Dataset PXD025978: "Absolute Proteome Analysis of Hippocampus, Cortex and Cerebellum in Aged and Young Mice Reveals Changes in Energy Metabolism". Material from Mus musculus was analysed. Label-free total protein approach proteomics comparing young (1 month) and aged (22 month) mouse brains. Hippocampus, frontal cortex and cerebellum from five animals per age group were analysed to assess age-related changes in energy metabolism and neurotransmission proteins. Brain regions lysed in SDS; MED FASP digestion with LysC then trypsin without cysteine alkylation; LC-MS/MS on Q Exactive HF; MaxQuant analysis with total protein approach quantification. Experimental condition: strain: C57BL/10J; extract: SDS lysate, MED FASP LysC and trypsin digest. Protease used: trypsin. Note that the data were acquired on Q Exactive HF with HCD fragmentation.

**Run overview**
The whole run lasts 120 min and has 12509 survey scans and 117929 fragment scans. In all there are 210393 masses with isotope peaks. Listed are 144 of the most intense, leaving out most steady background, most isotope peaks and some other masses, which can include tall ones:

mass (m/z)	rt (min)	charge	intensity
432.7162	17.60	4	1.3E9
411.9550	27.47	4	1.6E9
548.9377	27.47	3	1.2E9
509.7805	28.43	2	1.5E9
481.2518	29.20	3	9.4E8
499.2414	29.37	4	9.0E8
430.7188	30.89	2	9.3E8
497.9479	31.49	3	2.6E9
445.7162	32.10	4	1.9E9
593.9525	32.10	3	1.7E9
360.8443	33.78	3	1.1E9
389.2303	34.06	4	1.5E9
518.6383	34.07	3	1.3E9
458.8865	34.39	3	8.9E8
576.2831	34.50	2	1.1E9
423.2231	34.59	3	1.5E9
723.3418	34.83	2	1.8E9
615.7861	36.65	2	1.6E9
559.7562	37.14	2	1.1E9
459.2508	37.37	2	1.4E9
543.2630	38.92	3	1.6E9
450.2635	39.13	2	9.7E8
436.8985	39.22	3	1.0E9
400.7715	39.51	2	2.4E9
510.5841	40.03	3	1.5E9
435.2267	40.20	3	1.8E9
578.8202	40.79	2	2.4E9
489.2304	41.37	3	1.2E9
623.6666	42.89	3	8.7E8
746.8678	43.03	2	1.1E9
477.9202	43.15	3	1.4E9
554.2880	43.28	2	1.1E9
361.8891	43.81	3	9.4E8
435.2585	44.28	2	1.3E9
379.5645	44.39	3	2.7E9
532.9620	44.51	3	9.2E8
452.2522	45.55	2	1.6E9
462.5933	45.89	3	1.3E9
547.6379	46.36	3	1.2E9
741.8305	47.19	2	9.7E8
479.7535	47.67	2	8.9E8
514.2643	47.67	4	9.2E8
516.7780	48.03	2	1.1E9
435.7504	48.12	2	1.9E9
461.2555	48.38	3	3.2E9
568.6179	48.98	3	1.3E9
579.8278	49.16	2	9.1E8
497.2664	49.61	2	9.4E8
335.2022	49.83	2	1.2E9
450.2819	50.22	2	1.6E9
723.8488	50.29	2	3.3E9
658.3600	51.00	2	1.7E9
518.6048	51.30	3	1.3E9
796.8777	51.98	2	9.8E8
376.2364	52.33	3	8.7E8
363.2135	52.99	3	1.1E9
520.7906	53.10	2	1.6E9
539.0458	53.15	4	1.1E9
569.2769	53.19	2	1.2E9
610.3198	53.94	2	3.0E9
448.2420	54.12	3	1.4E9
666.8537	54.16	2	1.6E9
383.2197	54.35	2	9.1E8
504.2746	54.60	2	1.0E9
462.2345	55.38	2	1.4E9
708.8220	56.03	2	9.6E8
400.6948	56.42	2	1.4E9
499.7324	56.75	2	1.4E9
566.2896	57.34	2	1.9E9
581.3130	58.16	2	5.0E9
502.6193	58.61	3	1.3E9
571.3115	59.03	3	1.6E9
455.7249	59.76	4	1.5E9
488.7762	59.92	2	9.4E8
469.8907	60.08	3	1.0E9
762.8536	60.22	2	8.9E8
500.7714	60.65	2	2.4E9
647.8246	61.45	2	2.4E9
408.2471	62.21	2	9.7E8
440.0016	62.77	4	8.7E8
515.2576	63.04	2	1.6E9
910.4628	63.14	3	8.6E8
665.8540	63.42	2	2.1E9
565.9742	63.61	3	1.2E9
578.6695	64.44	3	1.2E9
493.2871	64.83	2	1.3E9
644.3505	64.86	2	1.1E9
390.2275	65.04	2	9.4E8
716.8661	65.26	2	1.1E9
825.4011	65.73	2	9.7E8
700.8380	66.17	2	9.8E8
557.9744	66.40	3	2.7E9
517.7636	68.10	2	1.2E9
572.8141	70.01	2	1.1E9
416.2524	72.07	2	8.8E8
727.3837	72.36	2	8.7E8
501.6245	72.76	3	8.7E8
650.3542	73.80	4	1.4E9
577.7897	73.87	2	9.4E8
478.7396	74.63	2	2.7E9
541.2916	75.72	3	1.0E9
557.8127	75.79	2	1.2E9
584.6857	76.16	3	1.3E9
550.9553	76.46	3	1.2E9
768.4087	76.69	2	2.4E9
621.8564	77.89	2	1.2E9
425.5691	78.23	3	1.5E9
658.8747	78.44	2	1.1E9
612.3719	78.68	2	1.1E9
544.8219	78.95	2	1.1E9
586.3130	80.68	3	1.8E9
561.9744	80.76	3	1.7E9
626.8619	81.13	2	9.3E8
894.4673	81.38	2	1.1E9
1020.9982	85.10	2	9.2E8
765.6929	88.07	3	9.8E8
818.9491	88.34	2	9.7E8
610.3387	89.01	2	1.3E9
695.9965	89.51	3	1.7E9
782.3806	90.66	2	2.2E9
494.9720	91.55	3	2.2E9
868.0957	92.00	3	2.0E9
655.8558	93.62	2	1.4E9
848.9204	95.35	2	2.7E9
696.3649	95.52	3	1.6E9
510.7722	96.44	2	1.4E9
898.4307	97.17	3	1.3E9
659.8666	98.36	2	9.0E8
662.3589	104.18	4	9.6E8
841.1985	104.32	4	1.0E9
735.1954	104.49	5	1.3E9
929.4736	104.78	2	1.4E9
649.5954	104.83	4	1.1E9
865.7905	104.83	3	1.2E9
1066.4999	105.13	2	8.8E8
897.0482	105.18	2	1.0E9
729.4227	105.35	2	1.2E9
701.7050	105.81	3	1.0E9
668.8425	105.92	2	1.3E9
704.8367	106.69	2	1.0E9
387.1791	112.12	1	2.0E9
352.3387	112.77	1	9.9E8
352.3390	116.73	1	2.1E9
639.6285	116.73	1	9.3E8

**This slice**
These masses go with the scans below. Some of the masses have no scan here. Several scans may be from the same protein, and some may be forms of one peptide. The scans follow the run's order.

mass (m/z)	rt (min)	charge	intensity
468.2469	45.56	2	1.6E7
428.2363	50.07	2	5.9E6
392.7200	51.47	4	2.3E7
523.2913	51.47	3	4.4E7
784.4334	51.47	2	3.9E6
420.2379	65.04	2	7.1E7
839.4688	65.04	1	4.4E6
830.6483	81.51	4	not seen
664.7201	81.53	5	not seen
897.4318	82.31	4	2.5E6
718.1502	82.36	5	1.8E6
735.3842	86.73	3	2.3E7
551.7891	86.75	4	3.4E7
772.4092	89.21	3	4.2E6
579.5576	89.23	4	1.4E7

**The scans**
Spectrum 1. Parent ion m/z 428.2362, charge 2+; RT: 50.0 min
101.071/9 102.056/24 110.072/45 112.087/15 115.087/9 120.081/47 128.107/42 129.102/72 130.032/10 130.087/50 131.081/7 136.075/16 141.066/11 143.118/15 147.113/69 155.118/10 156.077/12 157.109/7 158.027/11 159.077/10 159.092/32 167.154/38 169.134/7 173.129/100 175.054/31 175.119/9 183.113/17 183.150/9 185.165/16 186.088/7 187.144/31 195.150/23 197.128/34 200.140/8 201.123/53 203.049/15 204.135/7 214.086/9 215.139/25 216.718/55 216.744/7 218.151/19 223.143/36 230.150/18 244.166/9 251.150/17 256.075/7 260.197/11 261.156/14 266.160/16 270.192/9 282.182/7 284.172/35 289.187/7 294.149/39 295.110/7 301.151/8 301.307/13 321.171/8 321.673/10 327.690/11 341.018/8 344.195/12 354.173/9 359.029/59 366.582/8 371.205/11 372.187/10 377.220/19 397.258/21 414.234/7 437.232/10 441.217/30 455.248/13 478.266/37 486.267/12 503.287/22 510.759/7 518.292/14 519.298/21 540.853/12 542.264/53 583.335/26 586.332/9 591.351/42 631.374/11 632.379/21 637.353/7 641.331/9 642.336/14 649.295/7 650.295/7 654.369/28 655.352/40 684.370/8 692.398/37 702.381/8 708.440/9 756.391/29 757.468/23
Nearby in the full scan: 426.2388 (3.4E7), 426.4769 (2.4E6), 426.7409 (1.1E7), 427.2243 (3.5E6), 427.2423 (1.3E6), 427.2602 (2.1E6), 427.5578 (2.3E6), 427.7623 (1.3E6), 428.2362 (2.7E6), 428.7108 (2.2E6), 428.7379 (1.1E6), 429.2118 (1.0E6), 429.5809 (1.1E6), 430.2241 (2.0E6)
Peak labels:
120.081: immonium F
129.102: y1-H2O
130.087: y1-NH3
147.113: y1
173.129: a2
183.113: b2-H2O
201.123: b2
230.150: y2-CH4SO
294.149: y2
377.220: y3-CH4SO
441.217: y3
478.266: y4-CH4SO
542.264: y4
591.351: y5-CH4SO
655.352: y5
692.398: y6-CH4SO
756.391: y6
Candidate: VTITFM(ox)K, probability 99%
Source protein: Serine/threonine-protein phosphatase 5 (Ppp5c, Q60676)

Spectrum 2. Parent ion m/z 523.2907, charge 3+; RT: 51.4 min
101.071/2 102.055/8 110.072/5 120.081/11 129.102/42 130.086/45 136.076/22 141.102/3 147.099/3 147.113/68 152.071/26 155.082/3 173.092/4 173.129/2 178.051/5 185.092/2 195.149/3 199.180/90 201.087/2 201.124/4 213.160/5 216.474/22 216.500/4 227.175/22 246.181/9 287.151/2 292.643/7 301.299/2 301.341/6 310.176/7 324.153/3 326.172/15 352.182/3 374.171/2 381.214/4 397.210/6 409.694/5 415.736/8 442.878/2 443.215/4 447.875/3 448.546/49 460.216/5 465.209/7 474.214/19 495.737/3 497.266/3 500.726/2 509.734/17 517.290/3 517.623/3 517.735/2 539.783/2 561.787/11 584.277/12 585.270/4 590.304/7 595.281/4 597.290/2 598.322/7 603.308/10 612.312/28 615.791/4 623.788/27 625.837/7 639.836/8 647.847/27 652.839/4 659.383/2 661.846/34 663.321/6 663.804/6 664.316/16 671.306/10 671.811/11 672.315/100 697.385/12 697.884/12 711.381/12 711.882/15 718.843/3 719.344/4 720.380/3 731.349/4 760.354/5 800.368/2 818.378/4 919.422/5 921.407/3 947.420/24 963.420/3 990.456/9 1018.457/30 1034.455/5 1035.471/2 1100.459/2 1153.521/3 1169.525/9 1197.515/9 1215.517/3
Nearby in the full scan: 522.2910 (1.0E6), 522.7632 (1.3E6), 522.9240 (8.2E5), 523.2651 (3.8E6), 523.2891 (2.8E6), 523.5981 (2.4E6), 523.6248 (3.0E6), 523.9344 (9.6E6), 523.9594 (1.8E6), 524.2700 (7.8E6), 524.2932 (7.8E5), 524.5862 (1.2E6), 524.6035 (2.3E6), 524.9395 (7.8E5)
Peak labels:
102.055: immonium E
120.081: immonium F
129.102: y1-H2O
130.086: y1-NH3
136.076: immonium Y
147.113: y1
173.129: y3^2
246.181: y2
287.151: b2-NH3
415.736: b7^2
497.266: b8^2
517.290: precursor-H2O^3
517.623: precursor-H2O^3 isotope
561.787: b9^2
603.308: b10-H2O^2
612.312: b10^2
652.839: b11-H2O^2
661.846: b11^2
711.381: b12^2
711.882: b12^2 isotope
Candidate: FRAALRDYETVVK, probability 99%
Source protein: Serine/threonine-protein phosphatase 5 (Ppp5c, Q60676)

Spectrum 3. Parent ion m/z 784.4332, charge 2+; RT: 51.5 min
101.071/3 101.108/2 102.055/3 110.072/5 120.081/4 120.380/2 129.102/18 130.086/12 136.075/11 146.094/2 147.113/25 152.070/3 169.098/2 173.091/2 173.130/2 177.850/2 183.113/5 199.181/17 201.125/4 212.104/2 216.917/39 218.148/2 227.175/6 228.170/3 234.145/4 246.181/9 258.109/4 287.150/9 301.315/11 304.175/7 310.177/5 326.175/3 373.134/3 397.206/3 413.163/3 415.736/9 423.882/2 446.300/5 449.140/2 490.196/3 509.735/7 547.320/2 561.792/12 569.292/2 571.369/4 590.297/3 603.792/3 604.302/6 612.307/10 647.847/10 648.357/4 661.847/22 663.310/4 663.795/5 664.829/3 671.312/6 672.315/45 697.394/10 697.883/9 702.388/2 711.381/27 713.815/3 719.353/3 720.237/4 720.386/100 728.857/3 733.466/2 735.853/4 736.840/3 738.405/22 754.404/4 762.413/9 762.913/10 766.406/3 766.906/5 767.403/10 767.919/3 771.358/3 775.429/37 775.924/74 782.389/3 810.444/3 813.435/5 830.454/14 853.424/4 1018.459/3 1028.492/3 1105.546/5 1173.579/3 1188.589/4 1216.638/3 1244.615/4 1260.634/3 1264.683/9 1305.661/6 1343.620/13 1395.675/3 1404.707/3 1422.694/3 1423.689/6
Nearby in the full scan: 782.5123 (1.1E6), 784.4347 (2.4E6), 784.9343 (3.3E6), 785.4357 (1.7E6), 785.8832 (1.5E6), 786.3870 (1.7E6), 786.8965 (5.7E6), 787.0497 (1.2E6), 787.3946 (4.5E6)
The same neutral mass as scan 2, at another charge and at about the same time. The peaks in common include that scan's b7^2, b9^2, b10^2, b11^2, b12^2, y1 and y2.
Peak labels:
101.108: immonium K
102.055: immonium E
120.081: immonium F
129.102: y1-H2O
130.086: y1-NH3
136.075: immonium Y
147.113: y1
173.130: TV-CO internal
183.113: TV-H2O internal
201.125: TV internal
228.170: y2-H2O
246.181: y2
287.150: b2-NH3
304.175: b2
415.736: b7^2
446.300: y4
561.792: b9^2
603.792: b10-NH3^2
612.307: b10^2
661.847: b11^2
702.388: b12-H2O^2
711.381: b12^2
720.386: y6-H2O
738.405: y6
775.429: precursor-H2O^2
775.924: precursor-NH3^2
813.435: b7-NH3
830.454: b7
853.424: y7
1105.546: b9-NH3
1264.683: y11
1305.661: b11-NH3
1404.707: b12-NH3
Candidate: FRAALRDYETVVK, probability 99%
Source protein: Serine/threonine-protein phosphatase 5 (Ppp5c, Q60676)

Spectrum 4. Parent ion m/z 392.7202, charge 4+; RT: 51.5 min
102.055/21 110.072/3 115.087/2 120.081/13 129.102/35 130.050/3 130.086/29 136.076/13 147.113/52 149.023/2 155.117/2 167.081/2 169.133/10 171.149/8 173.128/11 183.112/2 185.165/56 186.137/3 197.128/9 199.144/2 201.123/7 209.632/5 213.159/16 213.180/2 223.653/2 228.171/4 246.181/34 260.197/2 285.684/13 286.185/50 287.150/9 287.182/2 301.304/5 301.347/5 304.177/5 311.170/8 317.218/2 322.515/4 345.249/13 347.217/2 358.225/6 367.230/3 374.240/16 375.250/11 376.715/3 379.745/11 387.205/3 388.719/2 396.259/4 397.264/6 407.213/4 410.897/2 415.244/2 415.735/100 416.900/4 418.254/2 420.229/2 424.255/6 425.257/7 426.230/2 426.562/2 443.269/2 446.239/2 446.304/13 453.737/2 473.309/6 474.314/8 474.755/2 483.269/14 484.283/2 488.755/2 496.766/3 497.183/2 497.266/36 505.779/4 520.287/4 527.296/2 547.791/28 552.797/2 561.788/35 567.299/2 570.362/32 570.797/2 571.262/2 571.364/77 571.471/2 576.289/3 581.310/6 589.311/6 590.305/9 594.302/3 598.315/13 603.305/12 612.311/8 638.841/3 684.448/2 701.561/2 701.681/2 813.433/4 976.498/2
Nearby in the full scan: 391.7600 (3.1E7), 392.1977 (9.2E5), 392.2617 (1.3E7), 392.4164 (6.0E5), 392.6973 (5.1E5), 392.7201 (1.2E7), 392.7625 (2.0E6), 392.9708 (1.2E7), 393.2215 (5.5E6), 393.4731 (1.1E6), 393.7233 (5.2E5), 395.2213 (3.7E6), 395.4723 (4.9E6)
Same neutral mass as scan 3, in a different charge state and at about the same time. Shared peaks include that scan's b2, b7^2, b9^2, b10^2, y1 and y2.
Peak labels:
102.055: immonium E
120.081: immonium F
129.102: y1-H2O
130.086: y1-NH3
136.076: immonium Y
147.113: y1
173.128: y3^2
223.653: y4^2
228.171: y2-H2O
246.181: y2
287.150: b2-NH3
304.177: b2
345.249: y3
347.217: a3
358.225: b6^2
415.735: b7^2
488.755: b8-NH3^2
497.266: b8^2
561.788: b9^2
603.305: b10-H2O^2
612.311: b10^2
813.433: b7-NH3
976.498: b8-NH3
Candidate: FRAALRDYETVVK, probability 99%
Source protein: Serine/threonine-protein phosphatase 5 (Ppp5c, Q60676)

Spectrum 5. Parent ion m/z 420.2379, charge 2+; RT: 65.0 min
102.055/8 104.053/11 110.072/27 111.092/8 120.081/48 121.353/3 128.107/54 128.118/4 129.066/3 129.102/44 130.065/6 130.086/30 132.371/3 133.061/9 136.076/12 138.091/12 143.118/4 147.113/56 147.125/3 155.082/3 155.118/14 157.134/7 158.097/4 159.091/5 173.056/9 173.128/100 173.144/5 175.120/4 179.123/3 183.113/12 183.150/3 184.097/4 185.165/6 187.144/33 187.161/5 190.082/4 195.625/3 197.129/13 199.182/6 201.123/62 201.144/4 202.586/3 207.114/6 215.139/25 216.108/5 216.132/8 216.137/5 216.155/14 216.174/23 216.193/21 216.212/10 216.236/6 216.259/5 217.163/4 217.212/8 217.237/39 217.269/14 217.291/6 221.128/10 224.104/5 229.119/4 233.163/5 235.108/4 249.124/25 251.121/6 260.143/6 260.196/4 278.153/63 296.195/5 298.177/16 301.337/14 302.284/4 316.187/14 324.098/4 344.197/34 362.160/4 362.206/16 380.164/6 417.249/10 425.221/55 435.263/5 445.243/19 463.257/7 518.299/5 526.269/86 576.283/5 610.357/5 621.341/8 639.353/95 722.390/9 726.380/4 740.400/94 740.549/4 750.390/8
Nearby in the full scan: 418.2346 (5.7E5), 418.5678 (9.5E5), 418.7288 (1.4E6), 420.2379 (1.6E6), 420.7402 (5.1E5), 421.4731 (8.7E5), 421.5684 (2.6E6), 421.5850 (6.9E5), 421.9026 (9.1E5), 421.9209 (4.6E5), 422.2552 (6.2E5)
Against scan 1, this peptide measures about 16.00 Da lighter. Recurring here: scan 1's b2 and y1. Moved by the same mass: scan 1's y2 to 278.153, y3 to 425.221, y4 to 526.269, y5 to 639.353, y6 to 740.400.
Peak labels:
104.053: immonium M
120.081: immonium F
129.102: y1-H2O
130.086: y1-NH3
147.113: y1
173.128: a2
183.113: b2-H2O
187.144: TI-CO internal
197.129: TI-H2O internal
201.123: b2
215.139: TI internal
221.128: TF-CO internal
249.124: TF internal
260.143: y2-H2O
278.153: y2
296.195: b3-H2O
298.177: TIT-H2O internal
316.187: TIT internal
344.197: ITF-H2O internal
362.206: ITF internal
380.164: TFM internal
425.221: y3
463.257: TITF internal
526.269: y4
621.341: y5-H2O
639.353: y5
722.390: y6-H2O
740.400: y6
Candidate: VTITFMK, probability 99%
Source protein: Serine/threonine-protein phosphatase 5 (Ppp5c, Q60676)

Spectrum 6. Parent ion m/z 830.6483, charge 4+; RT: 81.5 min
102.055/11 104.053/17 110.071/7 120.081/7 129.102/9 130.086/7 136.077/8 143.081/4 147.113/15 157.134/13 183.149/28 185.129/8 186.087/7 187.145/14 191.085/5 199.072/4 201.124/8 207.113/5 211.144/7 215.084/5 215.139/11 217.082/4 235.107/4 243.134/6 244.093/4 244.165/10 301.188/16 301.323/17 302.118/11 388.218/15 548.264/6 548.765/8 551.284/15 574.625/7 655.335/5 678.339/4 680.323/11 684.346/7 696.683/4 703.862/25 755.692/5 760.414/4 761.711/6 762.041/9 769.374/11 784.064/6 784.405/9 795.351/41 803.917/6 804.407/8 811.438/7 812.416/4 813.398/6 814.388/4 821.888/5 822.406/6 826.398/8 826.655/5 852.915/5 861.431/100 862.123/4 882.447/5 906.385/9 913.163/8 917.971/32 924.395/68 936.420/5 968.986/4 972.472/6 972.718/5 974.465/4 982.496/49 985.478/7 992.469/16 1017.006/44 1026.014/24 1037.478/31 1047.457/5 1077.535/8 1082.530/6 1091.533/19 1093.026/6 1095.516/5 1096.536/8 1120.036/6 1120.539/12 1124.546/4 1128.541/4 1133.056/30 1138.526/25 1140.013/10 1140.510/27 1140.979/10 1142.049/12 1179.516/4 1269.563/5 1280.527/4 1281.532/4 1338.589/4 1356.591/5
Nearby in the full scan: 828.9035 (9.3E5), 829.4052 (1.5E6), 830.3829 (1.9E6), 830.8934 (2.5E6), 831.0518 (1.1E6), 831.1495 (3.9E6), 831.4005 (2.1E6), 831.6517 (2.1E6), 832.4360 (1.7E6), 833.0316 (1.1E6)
Peak labels:
102.055: immonium E
104.053: immonium M
110.071: immonium H
129.102: y1-H2O
130.086: y1-NH3
136.077: immonium Y
147.113: y1
157.134: a2
185.129: b2
187.145: TI-CO internal
199.072: ES-H2O internal
201.124: SL internal
215.139: TI internal
217.082: ES internal
243.134: IE internal
244.093: AGD internal
244.165: y2
301.188: y3
388.218: y4
551.284: y5
574.625: b16^3
655.335: b18^3
680.323: y6
684.346: b19^3
703.862: b13^2
761.711: b21^3
762.041: b21^3 isotope
795.351: y7
803.917: b15^2
826.398: precursor-NH3^4
826.655: precursor-NH3^4 isotope
852.915: b16-NH3^2
861.431: b16^2
906.385: y8-H2O
917.971: b17^2
924.395: y8
982.496: b18^2
1017.006: b19-H2O^2
1026.014: b19^2
1037.478: y9
1082.530: b20-H2O^2
1091.533: b20^2
1133.056: b21-H2O^2
1138.526: y10
1142.049: b21^2
1269.563: y11
1338.589: y12-H2O
1356.591: y12
Candidate: AIAGDEHRRSVVDSLDIESMTIEDEYSGPK, probability 99%
Source protein: Serine/threonine-protein phosphatase 5 (Ppp5c, Q60676)

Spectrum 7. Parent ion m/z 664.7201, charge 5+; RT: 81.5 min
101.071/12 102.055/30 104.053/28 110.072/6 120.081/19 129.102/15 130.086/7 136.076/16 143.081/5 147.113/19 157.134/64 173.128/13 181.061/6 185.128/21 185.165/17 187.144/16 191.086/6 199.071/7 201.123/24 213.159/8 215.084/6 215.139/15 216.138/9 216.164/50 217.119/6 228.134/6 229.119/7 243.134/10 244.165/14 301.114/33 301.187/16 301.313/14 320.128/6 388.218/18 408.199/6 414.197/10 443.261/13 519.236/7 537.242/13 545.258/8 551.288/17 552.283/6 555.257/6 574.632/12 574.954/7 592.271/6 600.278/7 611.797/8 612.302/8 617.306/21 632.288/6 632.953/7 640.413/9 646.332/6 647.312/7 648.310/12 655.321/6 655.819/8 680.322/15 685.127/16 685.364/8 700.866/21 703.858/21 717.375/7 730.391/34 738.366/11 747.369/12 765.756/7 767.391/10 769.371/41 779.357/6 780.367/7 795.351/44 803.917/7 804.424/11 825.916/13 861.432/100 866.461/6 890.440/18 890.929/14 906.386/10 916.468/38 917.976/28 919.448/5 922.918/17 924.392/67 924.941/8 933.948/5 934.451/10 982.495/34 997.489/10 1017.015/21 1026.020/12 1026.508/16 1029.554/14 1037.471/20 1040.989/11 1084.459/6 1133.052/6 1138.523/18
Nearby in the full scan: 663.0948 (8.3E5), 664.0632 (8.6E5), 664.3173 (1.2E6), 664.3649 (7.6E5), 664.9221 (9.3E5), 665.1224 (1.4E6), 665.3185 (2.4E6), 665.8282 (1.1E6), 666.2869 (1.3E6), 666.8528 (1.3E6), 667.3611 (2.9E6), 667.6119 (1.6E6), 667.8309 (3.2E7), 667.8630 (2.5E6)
Same neutral mass as scan 6, in a different charge state and at about the same time. Recurring here: that scan's y3, y4, y5, y6, y7, y8, y9 and y10.
Peak labels:
102.055: immonium E
104.053: immonium M
110.072: immonium H
129.102: y1-H2O
130.086: y1-NH3
136.076: immonium Y
147.113: y1
157.134: a2
173.128: SL-CO internal
185.128: b2
187.144: TI-CO internal
201.123: SL internal
215.139: TI internal
229.119: LD internal
243.134: IE internal
244.165: y2
301.187: y3
320.128: SMT internal
388.218: y4
519.236: y9^2
551.288: y5
680.322: y6
703.858: b13^2
738.366: b14-H2O^2
747.369: b14^2
795.351: y7
803.917: b15^2
804.424: b15^2 isotope
861.432: b16^2
906.386: y8-H2O
917.976: b17^2
924.392: y8
982.495: b18^2
1017.015: b19-H2O^2
1026.020: b19^2
1037.471: y9
1133.052: b21-H2O^2
1138.523: y10
Candidate: AIAGDEHRRSVVDSLDIESMTIEDEYSGPK, probability 99%
Source protein: Serine/threonine-protein phosphatase 5 (Ppp5c, Q60676)
Looks chimeric with: DGQLWLCAPQAK (2+), giving b3 301.114, b4 414.197, y4 443.261, b5 600.278, y6 617.306, y7 730.391, y8 916.468, y9 1029.554

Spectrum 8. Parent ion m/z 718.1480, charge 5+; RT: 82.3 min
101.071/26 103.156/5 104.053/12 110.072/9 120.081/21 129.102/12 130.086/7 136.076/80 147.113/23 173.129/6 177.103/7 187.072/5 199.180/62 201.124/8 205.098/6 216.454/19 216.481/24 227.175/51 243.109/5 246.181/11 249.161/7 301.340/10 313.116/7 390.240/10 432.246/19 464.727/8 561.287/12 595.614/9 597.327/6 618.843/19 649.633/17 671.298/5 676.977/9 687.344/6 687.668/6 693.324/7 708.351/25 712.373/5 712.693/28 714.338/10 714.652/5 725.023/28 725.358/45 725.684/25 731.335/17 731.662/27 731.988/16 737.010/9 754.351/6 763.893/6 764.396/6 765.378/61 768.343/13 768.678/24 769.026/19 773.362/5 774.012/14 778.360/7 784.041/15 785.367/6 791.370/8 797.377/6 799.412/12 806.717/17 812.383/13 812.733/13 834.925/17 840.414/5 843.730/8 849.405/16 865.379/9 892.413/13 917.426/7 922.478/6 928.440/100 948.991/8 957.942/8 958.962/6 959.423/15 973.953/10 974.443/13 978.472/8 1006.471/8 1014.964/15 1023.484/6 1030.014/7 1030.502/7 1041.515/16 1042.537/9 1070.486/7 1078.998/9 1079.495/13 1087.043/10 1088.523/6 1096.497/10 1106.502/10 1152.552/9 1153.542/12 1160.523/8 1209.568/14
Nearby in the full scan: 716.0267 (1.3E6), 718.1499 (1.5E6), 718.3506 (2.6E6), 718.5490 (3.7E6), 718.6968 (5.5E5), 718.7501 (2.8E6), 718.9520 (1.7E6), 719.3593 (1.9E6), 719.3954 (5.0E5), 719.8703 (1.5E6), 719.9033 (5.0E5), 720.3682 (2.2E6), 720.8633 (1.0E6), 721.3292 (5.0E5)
Peak labels:
101.071: immonium Q
104.053: immonium M
110.072: immonium H
120.081: immonium F
129.102: y1-H2O
130.086: y1-NH3
136.076: immonium Y
147.113: y1
177.103: GF-CO internal
187.072: EG internal
199.180: a2
205.098: GF internal
227.175: b2
243.109: NQ internal
246.181: y2
390.240: b3
432.246: y4
464.727: y8^2
561.287: y5
708.351: y6
725.023: b18^3
725.358: b18^3 isotope
765.378: y7
806.717: b20^3
849.405: b21^3
928.440: y8
1030.014: b17^2
1041.515: y9
1152.552: b19^2
1160.523: y20-H2O^2
1209.568: b20^2
Candidate: LLYPDHFHLLRGNHETDNMNQIYGFEGEVK, probability 90%
Source protein: Serine/threonine-protein phosphatase 5 (Ppp5c, Q60676)

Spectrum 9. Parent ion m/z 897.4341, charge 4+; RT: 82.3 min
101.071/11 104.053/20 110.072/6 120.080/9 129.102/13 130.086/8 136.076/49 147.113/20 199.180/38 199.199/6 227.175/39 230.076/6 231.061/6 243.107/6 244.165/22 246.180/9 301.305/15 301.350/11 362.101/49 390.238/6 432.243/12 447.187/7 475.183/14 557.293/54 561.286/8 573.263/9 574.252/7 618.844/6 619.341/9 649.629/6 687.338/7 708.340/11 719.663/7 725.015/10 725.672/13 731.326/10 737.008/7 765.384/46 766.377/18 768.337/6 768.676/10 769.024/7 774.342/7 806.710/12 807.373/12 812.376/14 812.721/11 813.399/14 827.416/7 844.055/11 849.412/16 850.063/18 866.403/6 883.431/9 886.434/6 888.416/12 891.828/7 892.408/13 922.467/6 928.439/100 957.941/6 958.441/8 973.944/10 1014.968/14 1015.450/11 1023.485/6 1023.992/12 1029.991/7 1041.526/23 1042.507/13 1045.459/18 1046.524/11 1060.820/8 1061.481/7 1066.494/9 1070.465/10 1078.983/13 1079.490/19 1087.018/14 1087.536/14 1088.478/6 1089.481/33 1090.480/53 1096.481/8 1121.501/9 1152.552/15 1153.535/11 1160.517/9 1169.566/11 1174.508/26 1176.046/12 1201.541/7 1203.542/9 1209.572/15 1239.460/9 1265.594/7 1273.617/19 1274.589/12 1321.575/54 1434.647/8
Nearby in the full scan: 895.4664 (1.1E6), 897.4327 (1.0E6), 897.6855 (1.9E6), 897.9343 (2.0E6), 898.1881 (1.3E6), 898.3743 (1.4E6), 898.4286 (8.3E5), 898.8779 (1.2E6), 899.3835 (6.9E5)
Same neutral mass as scan 8, in a different charge state and at about the same time. Recurring here: that scan's b21^3, y1, y2, y4, y5, y7, y8 and y9.
Peak labels:
101.071: immonium Q
104.053: immonium M
110.072: immonium H
120.080: immonium F
129.102: y1-H2O
130.086: y1-NH3
136.076: immonium Y
147.113: y1
199.180: a2
227.175: b2
246.180: y2
390.238: b3
432.243: y4
561.286: y5
725.015: b18^3
765.384: y7
806.710: b20^3
849.412: b21^3
886.434: b7
928.439: y8
1023.485: b8
1029.991: b17^2
1041.526: y9
1066.494: y27^3
1087.018: b18^2
1152.552: b19^2
1160.517: y20-H2O^2
1169.566: y10
1209.572: b20^2
1265.594: y11-H2O
1273.617: b21^2
Candidate: LLYPDHFHLLRGNHETDNMNQIYGFEGEVK, probability 99%
Source protein: Serine/threonine-protein phosphatase 5 (Ppp5c, Q60676)
Looks chimeric with: DDMIFEDCGNVPSEPK (2+), giving b2 231.061, y2 244.165, b3 362.101, b4 475.183, y5 557.293, y10 1045.459, b11 1239.460, y12 1321.575, y13 1434.647

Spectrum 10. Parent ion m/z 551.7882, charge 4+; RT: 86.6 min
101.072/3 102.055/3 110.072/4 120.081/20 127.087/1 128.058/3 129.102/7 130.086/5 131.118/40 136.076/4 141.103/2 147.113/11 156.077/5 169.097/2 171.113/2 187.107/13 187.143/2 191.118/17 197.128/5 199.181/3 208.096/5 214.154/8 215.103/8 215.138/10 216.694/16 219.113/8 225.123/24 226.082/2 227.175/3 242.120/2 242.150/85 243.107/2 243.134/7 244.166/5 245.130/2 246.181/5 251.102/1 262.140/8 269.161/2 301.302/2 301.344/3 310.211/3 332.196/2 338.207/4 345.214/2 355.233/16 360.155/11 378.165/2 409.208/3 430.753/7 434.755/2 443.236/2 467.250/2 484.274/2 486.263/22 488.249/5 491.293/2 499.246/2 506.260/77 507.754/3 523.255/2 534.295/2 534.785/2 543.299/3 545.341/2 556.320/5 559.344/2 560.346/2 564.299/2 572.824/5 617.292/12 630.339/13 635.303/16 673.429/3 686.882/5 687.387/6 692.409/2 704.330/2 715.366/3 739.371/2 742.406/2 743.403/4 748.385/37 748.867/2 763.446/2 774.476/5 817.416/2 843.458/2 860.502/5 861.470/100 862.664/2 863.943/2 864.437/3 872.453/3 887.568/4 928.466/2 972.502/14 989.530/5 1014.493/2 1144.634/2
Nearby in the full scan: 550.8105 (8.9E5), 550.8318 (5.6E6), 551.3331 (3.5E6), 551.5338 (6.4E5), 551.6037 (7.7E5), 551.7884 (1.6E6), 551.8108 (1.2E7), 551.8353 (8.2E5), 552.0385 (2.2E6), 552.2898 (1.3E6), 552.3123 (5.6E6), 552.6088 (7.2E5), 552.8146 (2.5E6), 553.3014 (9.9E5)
Peak labels:
101.072: immonium Q
102.055: immonium E
110.072: immonium H
120.081: immonium F
129.102: y1-H2O
130.086: y1-NH3
136.076: immonium Y
147.113: y1
191.118: a2
219.113: b2
246.181: y2
332.196: b3
434.755: y7^2
491.293: y8^2
572.824: y9^2
630.339: y10^2
686.882: y11^2
687.387: y11^2 isotope
704.330: b6
742.406: y12-NH3^2
863.943: y14-NH3^2
864.437: y14-NH3^2 isotope
872.453: y14^2
928.466: y15-NH3^2
1144.634: y9
Candidate: AFLEENQLDYIIRSHEVK, probability 90%
Source protein: Serine/threonine-protein phosphatase 5 (Ppp5c, Q60676)
Looks chimeric with: LQLLEPFDK (2+), giving b2 242.150, y2 262.140, b3 355.233, y3 409.208, y4 506.260, y5 635.303, y6 748.385, y7 861.470, y8 989.530

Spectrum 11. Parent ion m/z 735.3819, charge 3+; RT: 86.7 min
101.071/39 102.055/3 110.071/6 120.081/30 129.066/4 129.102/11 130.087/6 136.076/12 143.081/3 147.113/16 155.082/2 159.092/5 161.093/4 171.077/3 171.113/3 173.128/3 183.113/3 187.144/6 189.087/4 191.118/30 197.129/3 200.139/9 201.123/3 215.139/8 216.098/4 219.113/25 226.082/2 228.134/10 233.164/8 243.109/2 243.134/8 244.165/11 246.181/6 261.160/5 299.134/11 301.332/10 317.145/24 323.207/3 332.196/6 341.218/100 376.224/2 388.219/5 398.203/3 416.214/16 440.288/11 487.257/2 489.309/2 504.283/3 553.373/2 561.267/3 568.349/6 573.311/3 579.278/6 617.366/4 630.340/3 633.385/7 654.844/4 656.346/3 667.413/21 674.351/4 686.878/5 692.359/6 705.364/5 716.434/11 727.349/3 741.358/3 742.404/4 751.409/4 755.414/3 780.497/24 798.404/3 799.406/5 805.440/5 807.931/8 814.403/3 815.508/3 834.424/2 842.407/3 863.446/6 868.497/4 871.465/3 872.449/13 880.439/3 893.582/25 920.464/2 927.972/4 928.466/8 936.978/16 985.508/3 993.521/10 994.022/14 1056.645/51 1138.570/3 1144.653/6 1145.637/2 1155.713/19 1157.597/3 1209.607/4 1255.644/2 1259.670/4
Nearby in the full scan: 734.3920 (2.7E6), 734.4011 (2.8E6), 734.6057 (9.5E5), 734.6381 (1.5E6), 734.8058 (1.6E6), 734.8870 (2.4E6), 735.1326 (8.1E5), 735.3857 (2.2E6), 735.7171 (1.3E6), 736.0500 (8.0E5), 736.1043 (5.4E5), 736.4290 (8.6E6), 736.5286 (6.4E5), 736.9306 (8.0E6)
The same neutral mass as scan 10, at another charge and at about the same time. The peaks in common include scan 10's b2, b3, y1, y2, y9, y10^2, y11^2 and y14^2.
Peak labels:
101.071: immonium Q
102.055: immonium E
110.071: immonium H
120.081: immonium F
129.102: y1-H2O
130.087: y1-NH3
136.076: immonium Y
147.113: y1
191.118: a2
219.113: b2
246.181: y2
332.196: b3
630.340: y10^2
686.878: y11^2
742.404: y12-NH3^2
755.414: y6
807.931: y13^2
863.446: y14-H2O^2
868.497: y7
872.449: y14^2
927.972: y15-H2O^2
928.466: y15-NH3^2
936.978: y15^2
993.521: y16^2
994.022: y16^2 isotope
1144.653: y9
1259.670: y10
Candidate: AFLEENQLDYIIRSHEVK, probability 99%
Source protein: Serine/threonine-protein phosphatase 5 (Ppp5c, Q60676)

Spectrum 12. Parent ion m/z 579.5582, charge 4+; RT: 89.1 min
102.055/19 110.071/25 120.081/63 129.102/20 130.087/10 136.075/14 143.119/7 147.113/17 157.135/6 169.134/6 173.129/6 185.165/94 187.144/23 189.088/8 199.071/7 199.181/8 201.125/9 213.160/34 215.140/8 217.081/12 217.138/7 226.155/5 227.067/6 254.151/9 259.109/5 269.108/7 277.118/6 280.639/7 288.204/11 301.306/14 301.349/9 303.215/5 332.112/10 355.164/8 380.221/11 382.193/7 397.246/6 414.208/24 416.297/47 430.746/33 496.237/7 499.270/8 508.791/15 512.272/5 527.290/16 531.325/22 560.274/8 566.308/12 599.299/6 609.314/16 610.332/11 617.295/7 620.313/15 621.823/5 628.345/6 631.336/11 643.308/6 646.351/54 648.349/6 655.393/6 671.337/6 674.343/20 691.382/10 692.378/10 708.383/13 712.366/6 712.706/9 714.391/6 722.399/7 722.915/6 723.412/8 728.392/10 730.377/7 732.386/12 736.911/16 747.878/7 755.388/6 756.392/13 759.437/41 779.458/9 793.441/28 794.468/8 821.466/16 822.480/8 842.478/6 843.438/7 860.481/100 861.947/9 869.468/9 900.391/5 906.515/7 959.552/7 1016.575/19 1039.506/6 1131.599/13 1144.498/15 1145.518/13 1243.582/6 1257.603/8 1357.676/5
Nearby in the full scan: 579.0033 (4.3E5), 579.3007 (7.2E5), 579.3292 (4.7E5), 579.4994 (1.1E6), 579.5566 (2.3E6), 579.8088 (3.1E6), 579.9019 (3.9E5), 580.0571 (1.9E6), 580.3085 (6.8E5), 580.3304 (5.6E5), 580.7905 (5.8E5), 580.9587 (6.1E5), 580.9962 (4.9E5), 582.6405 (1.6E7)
Peak labels:
102.055: immonium E
110.071: immonium H
120.081: immonium F
129.102: y1-H2O
130.087: y1-NH3
147.113: y1
173.129: VT-CO internal
185.165: a2
187.144: TL-CO internal
189.088: SE-CO internal
199.071: SE-H2O internal
201.125: VT internal
213.160: b2
215.140: TL internal
217.081: SE internal
269.108: MH internal
303.215: y2
332.112: SED internal
380.221: y6^2
382.193: IMH internal
416.297: y3
430.746: y7^2
508.791: y9^2
531.325: y4
566.308: y10^2
620.313: y17^3
621.823: y11-H2O^2
628.345: y5-H2O
646.351: y5
674.343: y12^2
708.383: b7
747.878: y13^2
759.437: y6
821.466: b8
842.478: y7-H2O
860.481: y7
959.552: y8
1016.575: y9
1131.599: y10
Candidate: VLIMHGGLFSEDGVTLDDIRK, probability 99%
Source protein: Serine/threonine-protein phosphatase 5 (Ppp5c, Q60676)

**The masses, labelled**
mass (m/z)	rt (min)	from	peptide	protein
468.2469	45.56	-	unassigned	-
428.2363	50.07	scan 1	VTITFM(ox)K	Ppp5c
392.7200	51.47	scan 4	FRAALRDYETVVK	Ppp5c
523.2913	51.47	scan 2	FRAALRDYETVVK	Ppp5c
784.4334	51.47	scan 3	FRAALRDYETVVK	Ppp5c
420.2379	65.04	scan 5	VTITFMK	Ppp5c
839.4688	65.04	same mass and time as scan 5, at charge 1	VTITFMK	Ppp5c
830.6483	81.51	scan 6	AIAGDEHRRSVVDSLDIESMTIEDEYSGPK	Ppp5c
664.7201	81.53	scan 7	AIAGDEHRRSVVDSLDIESMTIEDEYSGPK	Ppp5c
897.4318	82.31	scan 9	LLYPDHFHLLRGNHETDNMNQIYGFEGEVK	Ppp5c
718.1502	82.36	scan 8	LLYPDHFHLLRGNHETDNMNQIYGFEGEVK	Ppp5c
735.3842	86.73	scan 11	AFLEENQLDYIIRSHEVK	Ppp5c
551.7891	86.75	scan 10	AFLEENQLDYIIRSHEVK	Ppp5c
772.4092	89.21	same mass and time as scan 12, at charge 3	VLIMHGGLFSEDGVTLDDIRK	Ppp5c
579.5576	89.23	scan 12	VLIMHGGLFSEDGVTLDDIRK	Ppp5c

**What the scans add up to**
- Scans 1, 2, 3, 4, 5, 6, 7, 8, 9, 10, 11 and 12: 6 peptides of Serine/threonine-protein phosphatase 5 (Ppp5c, Q60676). These scans cover residues 112-124, 151-180, 186-192, 291-320, 348-368 and 413-430 of its 499 residues.